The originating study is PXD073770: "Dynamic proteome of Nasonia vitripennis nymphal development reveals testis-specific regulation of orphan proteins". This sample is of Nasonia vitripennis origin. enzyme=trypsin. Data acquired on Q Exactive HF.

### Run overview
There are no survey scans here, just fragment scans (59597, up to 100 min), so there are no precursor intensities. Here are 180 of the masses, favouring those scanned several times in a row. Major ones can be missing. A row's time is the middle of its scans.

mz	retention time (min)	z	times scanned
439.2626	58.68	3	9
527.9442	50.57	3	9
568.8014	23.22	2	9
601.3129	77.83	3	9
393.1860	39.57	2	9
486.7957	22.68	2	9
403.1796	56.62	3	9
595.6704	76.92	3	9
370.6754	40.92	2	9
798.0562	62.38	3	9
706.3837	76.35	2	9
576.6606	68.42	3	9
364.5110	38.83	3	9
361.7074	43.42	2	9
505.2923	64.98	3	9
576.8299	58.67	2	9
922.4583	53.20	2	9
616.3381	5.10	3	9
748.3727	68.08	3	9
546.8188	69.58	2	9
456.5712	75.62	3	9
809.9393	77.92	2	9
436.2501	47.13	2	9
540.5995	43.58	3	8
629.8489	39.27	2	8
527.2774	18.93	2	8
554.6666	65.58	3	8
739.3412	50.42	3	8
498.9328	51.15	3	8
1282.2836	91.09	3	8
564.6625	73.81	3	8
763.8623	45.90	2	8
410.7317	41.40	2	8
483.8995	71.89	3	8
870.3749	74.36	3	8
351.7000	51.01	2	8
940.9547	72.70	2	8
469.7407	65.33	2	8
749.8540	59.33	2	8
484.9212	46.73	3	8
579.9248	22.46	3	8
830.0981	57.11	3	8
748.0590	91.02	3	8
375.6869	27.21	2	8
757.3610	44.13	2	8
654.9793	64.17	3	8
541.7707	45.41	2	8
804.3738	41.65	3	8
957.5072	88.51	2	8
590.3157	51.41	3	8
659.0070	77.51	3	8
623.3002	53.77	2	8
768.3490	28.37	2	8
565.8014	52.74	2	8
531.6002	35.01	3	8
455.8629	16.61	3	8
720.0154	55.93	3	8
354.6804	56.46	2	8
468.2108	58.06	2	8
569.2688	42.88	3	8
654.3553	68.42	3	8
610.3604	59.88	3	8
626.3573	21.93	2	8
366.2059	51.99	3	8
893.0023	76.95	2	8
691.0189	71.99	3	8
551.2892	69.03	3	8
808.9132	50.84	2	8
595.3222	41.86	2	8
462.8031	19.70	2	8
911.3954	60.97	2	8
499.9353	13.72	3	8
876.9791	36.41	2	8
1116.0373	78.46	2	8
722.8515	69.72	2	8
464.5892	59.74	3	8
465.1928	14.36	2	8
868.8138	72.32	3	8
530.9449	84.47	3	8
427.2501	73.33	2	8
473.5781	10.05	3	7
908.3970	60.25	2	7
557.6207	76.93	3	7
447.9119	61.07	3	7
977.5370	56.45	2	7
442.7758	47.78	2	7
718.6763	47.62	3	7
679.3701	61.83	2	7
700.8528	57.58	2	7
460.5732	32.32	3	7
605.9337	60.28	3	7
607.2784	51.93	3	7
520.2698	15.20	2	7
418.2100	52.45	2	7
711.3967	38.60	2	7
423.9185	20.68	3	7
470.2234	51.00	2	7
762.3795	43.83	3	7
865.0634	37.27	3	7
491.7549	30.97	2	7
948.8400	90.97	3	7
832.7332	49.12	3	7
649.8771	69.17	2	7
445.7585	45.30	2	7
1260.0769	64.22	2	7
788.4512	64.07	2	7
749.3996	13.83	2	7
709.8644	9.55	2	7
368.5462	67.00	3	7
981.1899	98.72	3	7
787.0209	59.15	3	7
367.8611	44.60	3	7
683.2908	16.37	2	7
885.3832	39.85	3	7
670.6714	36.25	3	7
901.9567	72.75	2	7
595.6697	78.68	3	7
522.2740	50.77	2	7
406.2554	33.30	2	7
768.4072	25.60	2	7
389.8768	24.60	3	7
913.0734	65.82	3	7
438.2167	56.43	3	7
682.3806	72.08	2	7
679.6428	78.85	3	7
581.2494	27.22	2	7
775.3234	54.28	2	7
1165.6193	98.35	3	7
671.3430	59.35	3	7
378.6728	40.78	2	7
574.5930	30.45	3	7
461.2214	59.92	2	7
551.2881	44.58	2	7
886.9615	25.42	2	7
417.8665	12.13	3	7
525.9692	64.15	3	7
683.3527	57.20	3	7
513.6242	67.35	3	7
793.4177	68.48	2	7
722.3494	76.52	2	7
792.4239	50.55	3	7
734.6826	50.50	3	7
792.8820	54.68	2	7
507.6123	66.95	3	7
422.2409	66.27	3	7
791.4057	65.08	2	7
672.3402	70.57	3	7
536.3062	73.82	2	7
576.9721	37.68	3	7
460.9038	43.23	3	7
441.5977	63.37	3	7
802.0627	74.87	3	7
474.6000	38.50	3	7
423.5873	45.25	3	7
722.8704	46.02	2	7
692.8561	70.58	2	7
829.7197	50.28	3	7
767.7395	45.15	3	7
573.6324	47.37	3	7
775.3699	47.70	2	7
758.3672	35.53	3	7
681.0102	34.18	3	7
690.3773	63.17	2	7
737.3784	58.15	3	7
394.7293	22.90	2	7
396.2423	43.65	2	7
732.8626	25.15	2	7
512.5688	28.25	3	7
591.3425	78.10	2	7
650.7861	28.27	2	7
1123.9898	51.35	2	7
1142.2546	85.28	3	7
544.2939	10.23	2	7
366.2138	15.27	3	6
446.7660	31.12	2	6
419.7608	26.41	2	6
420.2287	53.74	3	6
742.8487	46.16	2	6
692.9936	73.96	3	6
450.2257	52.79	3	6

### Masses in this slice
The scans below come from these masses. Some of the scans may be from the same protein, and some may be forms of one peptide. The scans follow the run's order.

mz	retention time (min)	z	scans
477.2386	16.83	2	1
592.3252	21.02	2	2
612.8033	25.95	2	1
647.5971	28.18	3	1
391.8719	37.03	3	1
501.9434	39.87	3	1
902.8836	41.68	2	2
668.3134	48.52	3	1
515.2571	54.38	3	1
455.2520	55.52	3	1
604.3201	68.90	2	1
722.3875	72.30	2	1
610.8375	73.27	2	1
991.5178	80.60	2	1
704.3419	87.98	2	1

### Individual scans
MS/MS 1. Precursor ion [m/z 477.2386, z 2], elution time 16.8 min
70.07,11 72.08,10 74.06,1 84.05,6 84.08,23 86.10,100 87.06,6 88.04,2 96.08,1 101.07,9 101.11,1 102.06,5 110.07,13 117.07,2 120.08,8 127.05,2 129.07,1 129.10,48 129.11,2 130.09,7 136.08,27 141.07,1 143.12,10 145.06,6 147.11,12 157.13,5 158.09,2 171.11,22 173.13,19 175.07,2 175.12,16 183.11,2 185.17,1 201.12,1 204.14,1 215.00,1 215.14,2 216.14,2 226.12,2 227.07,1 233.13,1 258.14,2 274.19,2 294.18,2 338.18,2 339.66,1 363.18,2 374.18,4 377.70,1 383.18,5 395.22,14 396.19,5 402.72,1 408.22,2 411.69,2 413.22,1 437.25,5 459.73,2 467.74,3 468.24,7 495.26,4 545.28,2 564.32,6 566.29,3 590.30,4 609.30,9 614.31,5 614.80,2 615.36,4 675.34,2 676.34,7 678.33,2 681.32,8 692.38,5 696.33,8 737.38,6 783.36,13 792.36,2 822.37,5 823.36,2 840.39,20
Interpreted peaks: y1 147.11, y2 294.18, y3 408.22, y4 495.26, y5 609.30, y6 696.33, y7 783.36, y8 840.39, b2 171.11, b3 258.14, y1-18 129.10, y1-17 130.09, y6-18 678.33, y6-18^2 339.66, y7-18^2 383.18, y8-18 822.37, y8-17 823.36, y8-18^2 411.69, a2 143.12, precursor-18^2 468.24, int. GS-28 117.07, int. GS-18 127.05, int. GS 145.06, int. SS 175.07, imm(K-17) 84.08, imm(L/I) 86.10, imm(N) 87.06, imm(K) 101.11, imm(F) 120.08
Proposed peptide: LGSSNSNFK
Estimated confidence: 0.99
Close rivals: nothing close
Protein: RRM domain-containing protein (A0A7M6UUY5)

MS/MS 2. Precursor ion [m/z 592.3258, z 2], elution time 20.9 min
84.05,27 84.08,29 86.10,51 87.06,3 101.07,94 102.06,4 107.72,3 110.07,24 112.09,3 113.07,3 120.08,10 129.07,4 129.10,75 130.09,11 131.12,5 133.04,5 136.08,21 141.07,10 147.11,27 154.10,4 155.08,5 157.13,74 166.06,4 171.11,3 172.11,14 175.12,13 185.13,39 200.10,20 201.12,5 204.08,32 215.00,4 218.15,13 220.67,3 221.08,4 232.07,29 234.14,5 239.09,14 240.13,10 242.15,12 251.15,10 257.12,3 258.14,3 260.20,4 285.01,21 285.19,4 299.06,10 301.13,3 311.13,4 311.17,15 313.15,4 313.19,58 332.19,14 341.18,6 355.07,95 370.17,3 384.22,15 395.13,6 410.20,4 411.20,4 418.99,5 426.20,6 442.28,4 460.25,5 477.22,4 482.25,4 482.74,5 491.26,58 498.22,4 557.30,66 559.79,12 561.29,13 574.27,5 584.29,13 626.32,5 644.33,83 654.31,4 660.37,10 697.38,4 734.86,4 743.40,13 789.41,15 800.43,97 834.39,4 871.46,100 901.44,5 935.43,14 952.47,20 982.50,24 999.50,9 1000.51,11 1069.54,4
Interpreted peaks: y1 147.11, y3 332.19, y4 460.25, y5 557.30, y6 644.33, y7 743.40, y8 800.43, y9 871.46, b2 185.13, b3 313.19, b4 384.22, y1-18 129.10, y1-17 130.09, y2-17 258.14, y10-17 982.50, y10-18^2 491.26, a2 157.13, a3 285.19, int. AG 129.07, int. QA-28 172.11, int. QA 200.10, int. LQ 242.15, int. QAG 257.12, int. SPQ 313.15, int. GVSP 341.18, int. PQGQ 411.20, imm(Q-17) 84.05, imm(K-17) 84.08, imm(L/I) 86.10, imm(Q) 101.07
Proposed peptide: ALQAGVSPQGQK
Estimated confidence: 0.99
Close rivals: nothing close
Protein: LSM12 anticodon-binding domain-containing protein (100120272, A0A7M7G878)

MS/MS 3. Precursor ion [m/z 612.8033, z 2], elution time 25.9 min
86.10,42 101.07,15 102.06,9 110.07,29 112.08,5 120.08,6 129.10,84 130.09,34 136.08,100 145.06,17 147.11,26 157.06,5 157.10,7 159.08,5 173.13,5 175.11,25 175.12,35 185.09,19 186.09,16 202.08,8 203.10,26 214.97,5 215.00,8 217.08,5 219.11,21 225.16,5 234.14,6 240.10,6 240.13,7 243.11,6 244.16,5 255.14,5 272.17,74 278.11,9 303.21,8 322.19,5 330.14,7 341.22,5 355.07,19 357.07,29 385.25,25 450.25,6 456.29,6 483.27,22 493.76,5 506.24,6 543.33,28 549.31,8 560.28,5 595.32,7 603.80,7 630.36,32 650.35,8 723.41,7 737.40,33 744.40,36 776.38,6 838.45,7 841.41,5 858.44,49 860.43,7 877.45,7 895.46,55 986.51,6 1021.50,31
Interpreted peaks: y1 175.12, y2 322.19, y3 450.25, y4 549.31, y5 650.35, y6 737.40, y7 838.45, y8 895.46, b2 145.06, b3 202.08, b4 330.14, y8-18 877.45, y11-18^2 560.28, precursor-18^2 603.80, imm(Q) 101.07, imm(F) 120.08
Proposed peptide: SGGQGTSTVQFR
Estimated confidence: 0.99
Close rivals: nothing close
Protein: Exocyst complex component 2 (A0A7M7GB73)
Another precursor seems to contribute: TTYNNSSAIPR (2+), giving b2 203.10, y2 272.17, y3 385.25, y4 456.29, y5 543.33, y6 630.36, y7 744.40, y8 858.44, y9 1021.50

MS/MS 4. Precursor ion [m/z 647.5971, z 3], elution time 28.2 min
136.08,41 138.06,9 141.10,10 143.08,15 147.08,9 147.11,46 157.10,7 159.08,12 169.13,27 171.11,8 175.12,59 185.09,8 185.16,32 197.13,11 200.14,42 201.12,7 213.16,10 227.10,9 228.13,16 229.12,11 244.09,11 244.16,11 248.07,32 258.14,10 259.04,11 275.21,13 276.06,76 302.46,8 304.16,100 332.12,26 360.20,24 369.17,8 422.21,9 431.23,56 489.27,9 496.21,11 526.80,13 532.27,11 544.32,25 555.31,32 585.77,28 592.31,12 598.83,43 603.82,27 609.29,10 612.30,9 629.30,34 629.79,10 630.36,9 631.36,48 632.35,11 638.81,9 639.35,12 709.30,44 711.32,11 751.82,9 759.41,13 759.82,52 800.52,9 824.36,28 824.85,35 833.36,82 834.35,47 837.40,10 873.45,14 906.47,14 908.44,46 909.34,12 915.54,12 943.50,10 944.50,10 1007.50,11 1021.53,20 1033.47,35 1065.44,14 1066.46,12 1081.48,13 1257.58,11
Interpreted peaks: y1 175.12, y3 360.20, y4 431.23, y5 544.32, y6 631.36, y7 759.41, y8 873.45, y9 1033.47, y10^2 585.77, y11 1257.58, y11^2 629.30, y12^2 709.30, y13^2 759.82, y14^2 833.36, b2 276.06, y14-18^2 824.36, y14-17^2 824.85, a2 248.07, int. SL 201.12
Proposed peptide: DC[Carbamidomethyl]FTC[Carbamidomethyl]SHC[Carbamidomethyl]NQSLAGQR
Estimated confidence: 0.99
Close rivals: nothing close
Protein: LIM zinc-binding domain-containing protein (A0A7M7Q557)
Another precursor seems to contribute: VSGHDIEVAIKK (2+), giving y1 147.11, y2 275.21, b5 496.21, b6 609.29, y7 800.52, b9 908.44

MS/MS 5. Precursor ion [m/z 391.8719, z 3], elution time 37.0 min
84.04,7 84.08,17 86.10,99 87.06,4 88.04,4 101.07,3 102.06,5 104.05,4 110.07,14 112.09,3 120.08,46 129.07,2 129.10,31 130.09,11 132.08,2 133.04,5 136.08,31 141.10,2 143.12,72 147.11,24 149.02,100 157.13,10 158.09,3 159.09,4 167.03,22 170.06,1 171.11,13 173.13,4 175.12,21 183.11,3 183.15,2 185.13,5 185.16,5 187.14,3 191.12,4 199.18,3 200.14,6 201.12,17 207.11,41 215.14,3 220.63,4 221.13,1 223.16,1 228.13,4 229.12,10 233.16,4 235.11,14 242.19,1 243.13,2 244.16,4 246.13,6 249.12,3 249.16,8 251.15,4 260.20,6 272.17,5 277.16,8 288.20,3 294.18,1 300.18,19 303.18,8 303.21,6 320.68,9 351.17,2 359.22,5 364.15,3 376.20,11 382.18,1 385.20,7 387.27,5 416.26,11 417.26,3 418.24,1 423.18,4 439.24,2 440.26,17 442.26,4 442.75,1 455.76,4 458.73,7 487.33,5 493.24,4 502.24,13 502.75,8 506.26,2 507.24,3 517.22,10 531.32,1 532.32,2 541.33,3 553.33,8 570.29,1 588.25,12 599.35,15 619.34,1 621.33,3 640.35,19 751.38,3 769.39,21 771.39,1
Interpreted peaks: y1 175.12, y2 303.18, y3 416.26, y4^2 277.16, y5 640.35, y5^2 320.68, y6 769.39, y6^2 385.20, y7^2 458.73, b2 171.11, y1-17 158.09, y6-18 751.38, y6-18^2 376.20, y8-18^2 493.24, a2 143.12, int. SFE 364.15, imm(E-18) 84.04, imm(L/I) 86.10, imm(Q) 101.07, imm(E) 102.06, imm(H) 110.07, imm(R-17) 112.09, imm(F) 120.08
Proposed peptide: GLSFESHLQR
Estimated confidence: 0.99
Close rivals: nothing close
Protein: Dipeptidyl peptidase 9 (A0A7M7QK20)

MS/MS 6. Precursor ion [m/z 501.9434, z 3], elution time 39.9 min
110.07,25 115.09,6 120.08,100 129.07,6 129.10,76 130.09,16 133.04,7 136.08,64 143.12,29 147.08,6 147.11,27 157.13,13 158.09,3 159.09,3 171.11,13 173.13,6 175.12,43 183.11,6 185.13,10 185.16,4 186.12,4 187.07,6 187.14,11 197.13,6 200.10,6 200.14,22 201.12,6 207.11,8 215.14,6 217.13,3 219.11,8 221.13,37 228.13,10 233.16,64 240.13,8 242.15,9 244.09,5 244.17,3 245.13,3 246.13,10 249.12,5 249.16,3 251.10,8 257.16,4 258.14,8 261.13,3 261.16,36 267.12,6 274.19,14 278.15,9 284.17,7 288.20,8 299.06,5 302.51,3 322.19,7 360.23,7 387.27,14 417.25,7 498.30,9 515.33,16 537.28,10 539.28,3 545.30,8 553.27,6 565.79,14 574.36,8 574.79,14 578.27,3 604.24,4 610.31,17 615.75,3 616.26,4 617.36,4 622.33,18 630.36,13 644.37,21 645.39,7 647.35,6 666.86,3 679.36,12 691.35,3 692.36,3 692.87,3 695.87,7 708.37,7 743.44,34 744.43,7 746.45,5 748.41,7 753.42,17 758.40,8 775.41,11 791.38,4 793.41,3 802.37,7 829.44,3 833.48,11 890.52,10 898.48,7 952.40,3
Interpreted peaks: none made
Proposed peptide: unknown

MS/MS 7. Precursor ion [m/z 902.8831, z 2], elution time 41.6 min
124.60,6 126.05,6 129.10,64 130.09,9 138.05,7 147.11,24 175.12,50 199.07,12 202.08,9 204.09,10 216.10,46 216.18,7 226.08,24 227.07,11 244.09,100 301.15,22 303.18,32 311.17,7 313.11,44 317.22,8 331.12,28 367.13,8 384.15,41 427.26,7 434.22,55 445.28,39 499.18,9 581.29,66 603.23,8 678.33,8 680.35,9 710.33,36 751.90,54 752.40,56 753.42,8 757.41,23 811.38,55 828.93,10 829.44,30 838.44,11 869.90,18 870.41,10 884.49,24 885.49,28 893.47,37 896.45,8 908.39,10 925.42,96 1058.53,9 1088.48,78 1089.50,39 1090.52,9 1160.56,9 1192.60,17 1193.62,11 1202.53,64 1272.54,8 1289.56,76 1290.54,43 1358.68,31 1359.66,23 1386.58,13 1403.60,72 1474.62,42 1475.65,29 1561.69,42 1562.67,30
Interpreted peaks: y1 175.12, y2 303.18, y3 434.22, y4 581.29, y5 710.33, y6 811.38, y7 925.42, y8 1088.48, y9 1202.53, y10 1289.56, y11 1403.60, b2 244.09, b3 331.12, b6 603.23, y7-17 908.39, y11-17 1386.58, b2-18 226.08, b2-17 227.07, b3-18 313.11, b4-18 384.15, b5-17 499.18, a2 216.10, int. NS 202.08
Proposed peptide: NESANSNYNTEFMQR
Estimated confidence: 0.99
Close rivals: nothing close
Protein: ATP-dependent 6-phosphofructokinase (100115310, A0A7M7HAR5)

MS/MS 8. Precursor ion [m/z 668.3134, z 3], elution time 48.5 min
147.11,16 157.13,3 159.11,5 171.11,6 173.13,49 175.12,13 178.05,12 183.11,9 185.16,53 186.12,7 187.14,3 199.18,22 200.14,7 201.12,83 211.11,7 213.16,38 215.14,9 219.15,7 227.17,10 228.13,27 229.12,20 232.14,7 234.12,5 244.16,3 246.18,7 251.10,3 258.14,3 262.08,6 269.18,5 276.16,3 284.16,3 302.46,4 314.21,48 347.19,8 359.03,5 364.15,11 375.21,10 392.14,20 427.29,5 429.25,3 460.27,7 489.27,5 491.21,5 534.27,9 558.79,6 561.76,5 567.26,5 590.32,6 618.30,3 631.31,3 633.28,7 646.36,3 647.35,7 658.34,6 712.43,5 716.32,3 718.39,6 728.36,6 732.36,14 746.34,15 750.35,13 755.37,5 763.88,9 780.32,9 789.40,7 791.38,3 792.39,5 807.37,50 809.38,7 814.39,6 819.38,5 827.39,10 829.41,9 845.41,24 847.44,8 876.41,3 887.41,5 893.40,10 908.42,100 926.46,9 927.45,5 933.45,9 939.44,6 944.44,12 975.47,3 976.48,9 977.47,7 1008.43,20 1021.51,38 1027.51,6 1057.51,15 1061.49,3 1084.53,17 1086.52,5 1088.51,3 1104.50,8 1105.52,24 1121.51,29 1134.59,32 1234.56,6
Interpreted peaks: y1 175.12, y4 534.27, y6 732.36, y7 819.38, y8 876.41, y9 933.45, y10 1061.49, y15^2 814.39, b2 262.08, y5-17 618.30
Proposed peptide: M[Oxidation]NIIGHMQQGGSPTPFDR isolated at M+1
Estimated confidence: 0.45
Close rivals: MNIIGHM[Oxidation]QQGGSPTPFDR isolated at M+1 (0.05)
Protein: ATP-dependent 6-phosphofructokinase (100115310, A0A7M7HAR5), if the peptide is right

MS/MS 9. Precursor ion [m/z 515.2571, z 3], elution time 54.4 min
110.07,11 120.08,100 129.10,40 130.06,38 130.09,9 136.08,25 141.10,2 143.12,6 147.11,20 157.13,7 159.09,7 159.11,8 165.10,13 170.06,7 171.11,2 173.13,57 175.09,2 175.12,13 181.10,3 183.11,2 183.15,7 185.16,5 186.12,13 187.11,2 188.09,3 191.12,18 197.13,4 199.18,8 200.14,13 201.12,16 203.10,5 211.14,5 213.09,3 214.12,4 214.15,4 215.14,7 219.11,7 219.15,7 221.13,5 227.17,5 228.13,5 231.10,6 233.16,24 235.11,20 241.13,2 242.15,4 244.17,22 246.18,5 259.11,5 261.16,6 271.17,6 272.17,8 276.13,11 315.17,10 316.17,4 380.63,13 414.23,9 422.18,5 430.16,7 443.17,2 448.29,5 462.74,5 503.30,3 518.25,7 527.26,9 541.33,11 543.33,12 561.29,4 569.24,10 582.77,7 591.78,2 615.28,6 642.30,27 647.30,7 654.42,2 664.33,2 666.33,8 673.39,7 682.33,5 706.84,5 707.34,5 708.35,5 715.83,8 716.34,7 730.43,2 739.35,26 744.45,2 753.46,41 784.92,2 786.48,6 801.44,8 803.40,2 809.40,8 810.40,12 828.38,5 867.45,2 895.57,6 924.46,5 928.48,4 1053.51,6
Interpreted peaks: y1 175.12, y3 422.18, y4 569.24, y5 682.33, y6 739.35, y7 867.45, y8 924.46, y8^2 462.74, y9 1053.51, y9^2 527.26, y10^2 591.78, y11^2 642.30, y12^2 715.83, b2 261.16, y5-18 664.33, y9-18^2 518.25, y10-18^2 582.77, y12-18^2 706.84, y12-17^2 707.34, a2 233.16, int. EGK 315.17, imm(F) 120.08
Proposed peptide: LFTEEGKGLFSC[Carbamidomethyl]R
Estimated confidence: 0.99
Close rivals: nothing close
Protein: ATP-dependent 6-phosphofructokinase (100115310, A0A7M7HAR5)

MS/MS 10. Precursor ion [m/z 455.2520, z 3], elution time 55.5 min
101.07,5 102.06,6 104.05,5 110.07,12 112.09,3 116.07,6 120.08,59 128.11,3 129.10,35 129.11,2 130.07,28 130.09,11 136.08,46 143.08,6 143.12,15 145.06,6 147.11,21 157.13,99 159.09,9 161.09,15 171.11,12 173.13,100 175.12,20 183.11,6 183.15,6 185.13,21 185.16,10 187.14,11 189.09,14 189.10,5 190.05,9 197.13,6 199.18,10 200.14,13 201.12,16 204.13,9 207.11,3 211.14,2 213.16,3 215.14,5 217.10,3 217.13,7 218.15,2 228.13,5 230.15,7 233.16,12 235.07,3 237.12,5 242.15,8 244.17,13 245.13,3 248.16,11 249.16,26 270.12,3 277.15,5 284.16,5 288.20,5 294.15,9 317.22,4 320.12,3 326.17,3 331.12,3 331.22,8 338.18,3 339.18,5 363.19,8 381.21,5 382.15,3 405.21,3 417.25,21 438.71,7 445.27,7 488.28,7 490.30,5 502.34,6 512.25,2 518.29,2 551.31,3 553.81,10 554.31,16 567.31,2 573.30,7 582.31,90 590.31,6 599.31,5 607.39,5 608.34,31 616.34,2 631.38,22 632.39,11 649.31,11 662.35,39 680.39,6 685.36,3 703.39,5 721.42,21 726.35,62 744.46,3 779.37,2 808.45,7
Interpreted peaks: none made
Proposed peptide: unassigned

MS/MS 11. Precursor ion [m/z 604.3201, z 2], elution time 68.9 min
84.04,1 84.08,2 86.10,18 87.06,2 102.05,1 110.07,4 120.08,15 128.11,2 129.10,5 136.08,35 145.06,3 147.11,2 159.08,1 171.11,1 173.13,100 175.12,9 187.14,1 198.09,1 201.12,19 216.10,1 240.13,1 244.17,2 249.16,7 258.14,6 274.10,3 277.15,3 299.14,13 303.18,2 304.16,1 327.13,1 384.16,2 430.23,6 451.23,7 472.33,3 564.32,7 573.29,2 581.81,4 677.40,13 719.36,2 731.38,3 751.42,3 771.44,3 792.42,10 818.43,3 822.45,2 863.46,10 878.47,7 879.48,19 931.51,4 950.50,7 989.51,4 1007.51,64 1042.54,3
Interpreted peaks: y1 175.12, y2 304.16, y3 451.23, y4 564.32, y5 677.40, y6 792.42, y7 863.46, y8 950.50, y9 1007.51, b2 201.12, b3 258.14, y9-18 989.51, b3-18 240.13, a2 173.13, int. GS 145.06, int. SA 159.08, int. IG 171.11, int. GSA-18 198.09, int. GSA 216.10, int. SAD 274.10, imm(E-18) 84.04, imm(L/I) 86.10, imm(E) 102.05, imm(F) 120.08
Proposed peptide: SIGSADLLFER
Estimated confidence: 0.99
Close rivals: nothing close
Protein: RRM domain-containing protein (A0A7M6UUY5)

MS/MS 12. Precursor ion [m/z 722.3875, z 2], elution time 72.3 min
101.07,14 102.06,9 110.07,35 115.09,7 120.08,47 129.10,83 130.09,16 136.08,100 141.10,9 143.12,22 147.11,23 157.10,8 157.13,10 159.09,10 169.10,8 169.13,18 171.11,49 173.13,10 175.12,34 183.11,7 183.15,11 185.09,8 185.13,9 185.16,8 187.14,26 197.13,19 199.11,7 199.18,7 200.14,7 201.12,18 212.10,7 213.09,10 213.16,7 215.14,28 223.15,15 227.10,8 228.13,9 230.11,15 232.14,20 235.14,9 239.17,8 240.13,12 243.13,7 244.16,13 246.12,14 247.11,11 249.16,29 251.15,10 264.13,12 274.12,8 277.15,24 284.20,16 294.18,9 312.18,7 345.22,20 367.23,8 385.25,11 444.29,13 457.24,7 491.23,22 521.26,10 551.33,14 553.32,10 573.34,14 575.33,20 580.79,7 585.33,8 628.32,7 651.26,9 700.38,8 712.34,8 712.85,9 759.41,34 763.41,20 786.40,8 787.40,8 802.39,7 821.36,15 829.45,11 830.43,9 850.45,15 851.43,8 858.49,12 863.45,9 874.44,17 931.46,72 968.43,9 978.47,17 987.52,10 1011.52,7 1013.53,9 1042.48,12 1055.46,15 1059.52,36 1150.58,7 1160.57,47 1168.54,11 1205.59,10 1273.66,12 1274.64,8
Interpreted peaks: y1 175.12, y2 232.14, y3 345.22, y4 444.29, y5 573.34, y6 759.41, y7 874.44, y8 931.46, y9 1059.52, y10 1160.57, y10^2 580.79, y11 1273.66, b2 171.11, b3 284.20, b4 385.25, y9-18^2 521.26, b4-18 367.23, a2 143.12, imm(Q) 101.07, imm(E) 102.06, imm(W) 159.09
Proposed peptide: VALTQGDWEVLGR
Estimated confidence: 0.90
Close rivals: nothing close
Protein: Dipeptidyl peptidase 9 (A0A7M7QK20)

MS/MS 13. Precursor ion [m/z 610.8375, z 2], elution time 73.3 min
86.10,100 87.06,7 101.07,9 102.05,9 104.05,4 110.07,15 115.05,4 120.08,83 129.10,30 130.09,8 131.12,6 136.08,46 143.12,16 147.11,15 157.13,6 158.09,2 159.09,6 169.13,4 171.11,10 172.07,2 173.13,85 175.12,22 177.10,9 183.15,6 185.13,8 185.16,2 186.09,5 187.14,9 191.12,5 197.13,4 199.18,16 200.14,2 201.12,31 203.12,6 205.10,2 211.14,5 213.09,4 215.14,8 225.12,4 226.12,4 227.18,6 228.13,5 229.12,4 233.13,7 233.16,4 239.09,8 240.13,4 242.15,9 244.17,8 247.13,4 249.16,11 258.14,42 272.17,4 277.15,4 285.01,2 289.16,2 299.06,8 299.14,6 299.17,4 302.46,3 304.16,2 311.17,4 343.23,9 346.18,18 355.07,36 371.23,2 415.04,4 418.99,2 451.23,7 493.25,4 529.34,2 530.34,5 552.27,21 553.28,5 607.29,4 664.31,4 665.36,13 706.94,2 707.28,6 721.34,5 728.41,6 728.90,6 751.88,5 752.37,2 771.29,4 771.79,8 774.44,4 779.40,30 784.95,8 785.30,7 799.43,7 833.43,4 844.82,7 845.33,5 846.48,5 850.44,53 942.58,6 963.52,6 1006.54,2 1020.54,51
Interpreted peaks: y1 175.12, y2 304.16, y3 451.23, y4 552.27, y5 665.36, y6 779.40, y7 850.44, y8 963.52, y9 1020.54, b2 201.12, b3 258.14, b4 371.23, y1-17 158.09, b3-18 240.13, a2 173.13, a4 343.23, int. LG-28 143.12, int. LA-28 157.13, int. LG 171.11, int. LA 185.13, int. AN 186.09, int. LT-28 187.14, int. LT-18 197.13, int. NL-28 200.14, int. LT 215.14, int. NL 228.13, int. GLA 242.15, int. LAN 299.17, imm(L/I) 86.10, imm(N) 87.06, imm(E) 102.05, imm(F) 120.08
Proposed peptide: SLGLANLTFER
Estimated confidence: 0.99
Close rivals: nothing close
Protein: a variant or close relative of RRM domain-containing protein (A0A7M6UUY5)

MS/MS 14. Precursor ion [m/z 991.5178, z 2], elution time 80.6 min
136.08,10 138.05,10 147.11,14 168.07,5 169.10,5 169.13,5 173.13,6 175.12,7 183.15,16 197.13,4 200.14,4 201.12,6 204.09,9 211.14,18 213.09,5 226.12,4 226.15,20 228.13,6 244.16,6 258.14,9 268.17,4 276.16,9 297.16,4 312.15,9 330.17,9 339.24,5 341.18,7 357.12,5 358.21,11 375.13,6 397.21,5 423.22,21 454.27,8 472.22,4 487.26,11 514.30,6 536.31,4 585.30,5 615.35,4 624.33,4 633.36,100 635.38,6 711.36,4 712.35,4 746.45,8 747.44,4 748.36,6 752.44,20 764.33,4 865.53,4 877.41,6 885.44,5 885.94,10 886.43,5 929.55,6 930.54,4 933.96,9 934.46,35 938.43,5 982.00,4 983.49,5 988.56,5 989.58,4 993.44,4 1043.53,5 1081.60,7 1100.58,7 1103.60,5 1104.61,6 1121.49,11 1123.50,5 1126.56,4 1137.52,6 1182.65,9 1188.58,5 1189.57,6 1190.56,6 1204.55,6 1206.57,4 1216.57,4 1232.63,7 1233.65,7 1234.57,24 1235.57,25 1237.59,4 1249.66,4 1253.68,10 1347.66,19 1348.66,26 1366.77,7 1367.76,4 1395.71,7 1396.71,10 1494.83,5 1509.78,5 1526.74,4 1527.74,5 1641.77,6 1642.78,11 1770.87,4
Interpreted peaks: y1 175.12, y7 752.44, y8 865.53, y10 1081.60, y11 1182.65, y12 1253.68, y13 1366.77, y14 1494.83, b3 375.13, b3-18 357.12
Proposed peptide: EMNIQLATSEIPGVNPIR
Estimated confidence: 0.90
Close rivals: nothing close
Protein: RRM domain-containing protein (A0A7M6UUY5)

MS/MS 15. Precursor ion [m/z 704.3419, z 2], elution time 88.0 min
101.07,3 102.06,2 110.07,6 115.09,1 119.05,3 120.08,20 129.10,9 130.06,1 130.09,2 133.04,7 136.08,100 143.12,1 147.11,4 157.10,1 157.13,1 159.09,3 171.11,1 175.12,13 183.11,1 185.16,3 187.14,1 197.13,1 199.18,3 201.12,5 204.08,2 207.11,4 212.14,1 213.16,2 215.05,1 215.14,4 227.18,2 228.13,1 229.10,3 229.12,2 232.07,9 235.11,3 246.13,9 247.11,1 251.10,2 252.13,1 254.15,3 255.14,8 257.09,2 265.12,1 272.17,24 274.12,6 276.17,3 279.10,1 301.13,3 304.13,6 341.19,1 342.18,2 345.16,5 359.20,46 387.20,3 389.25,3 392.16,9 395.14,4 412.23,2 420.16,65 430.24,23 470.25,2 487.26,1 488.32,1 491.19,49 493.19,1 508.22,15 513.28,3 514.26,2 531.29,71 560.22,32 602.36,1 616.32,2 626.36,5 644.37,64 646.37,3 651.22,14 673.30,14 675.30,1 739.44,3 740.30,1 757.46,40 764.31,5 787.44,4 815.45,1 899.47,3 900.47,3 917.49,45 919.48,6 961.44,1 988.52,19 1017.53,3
Interpreted peaks: none made
Proposed peptide: no peptide assigned

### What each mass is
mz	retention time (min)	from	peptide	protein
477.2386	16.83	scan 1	LGSSNSNFK	RRM domain-containing protein (A0A7M6UUY5)
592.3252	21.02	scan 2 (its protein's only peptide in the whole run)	ALQAGVSPQGQK	LSM12 anticodon-binding domain-containing protein (A0A7M7G878) (rests on one peptide)
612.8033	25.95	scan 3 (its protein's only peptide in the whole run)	SGGQGTSTVQFR	Exocyst complex component 2 (A0A7M7GB73) (rests on one peptide)
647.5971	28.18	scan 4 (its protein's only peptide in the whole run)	DC[Carbamidomethyl]FTC[Carbamidomethyl]SHC[Carbamidomethyl]NQSLAGQR	LIM zinc-binding domain-containing protein (A0A7M7Q557) (rests on one peptide)
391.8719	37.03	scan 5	GLSFESHLQR	Dipeptidyl peptidase 9 (A0A7M7QK20)
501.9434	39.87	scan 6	no label	-
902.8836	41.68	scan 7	NESANSNYNTEFMQR	ATP-dependent 6-phosphofructokinase (A0A7M7HAR5)
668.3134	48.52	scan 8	M[Oxidation]NIIGHMQQGGSPTPFDR isolated at M+1 (only a guess)	ATP-dependent 6-phosphofructokinase (A0A7M7HAR5), if the peptide is right
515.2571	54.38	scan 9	LFTEEGKGLFSC[Carbamidomethyl]R	ATP-dependent 6-phosphofructokinase (A0A7M7HAR5)
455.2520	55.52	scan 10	no label	-
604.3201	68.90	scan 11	SIGSADLLFER	RRM domain-containing protein (A0A7M6UUY5)
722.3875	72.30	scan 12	VALTQGDWEVLGR	Dipeptidyl peptidase 9 (A0A7M7QK20)
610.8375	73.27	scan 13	SLGLANLTFER	a variant or close relative of RRM domain-containing protein (A0A7M6UUY5)
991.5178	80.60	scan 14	EMNIQLATSEIPGVNPIR	RRM domain-containing protein (A0A7M6UUY5)
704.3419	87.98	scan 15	no label	-

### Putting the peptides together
- Scans 1, 11, 13 and 14: 4 peptides of RRM domain-containing protein (A0A7M6UUY5) or of its close relatives.
- Scans 5 and 12: 2 peptides of Dipeptidyl peptidase 9 (A0A7M7QK20). These scans cover residues 486-498 and 683-692 of its 860 residues.
- Scans 7 and 9: 2 peptides of ATP-dependent 6-phosphofructokinase (100115310, A0A7M7HAR5). These scans cover residues 651-678 of its 804 residues. Scan 8 may belong here too.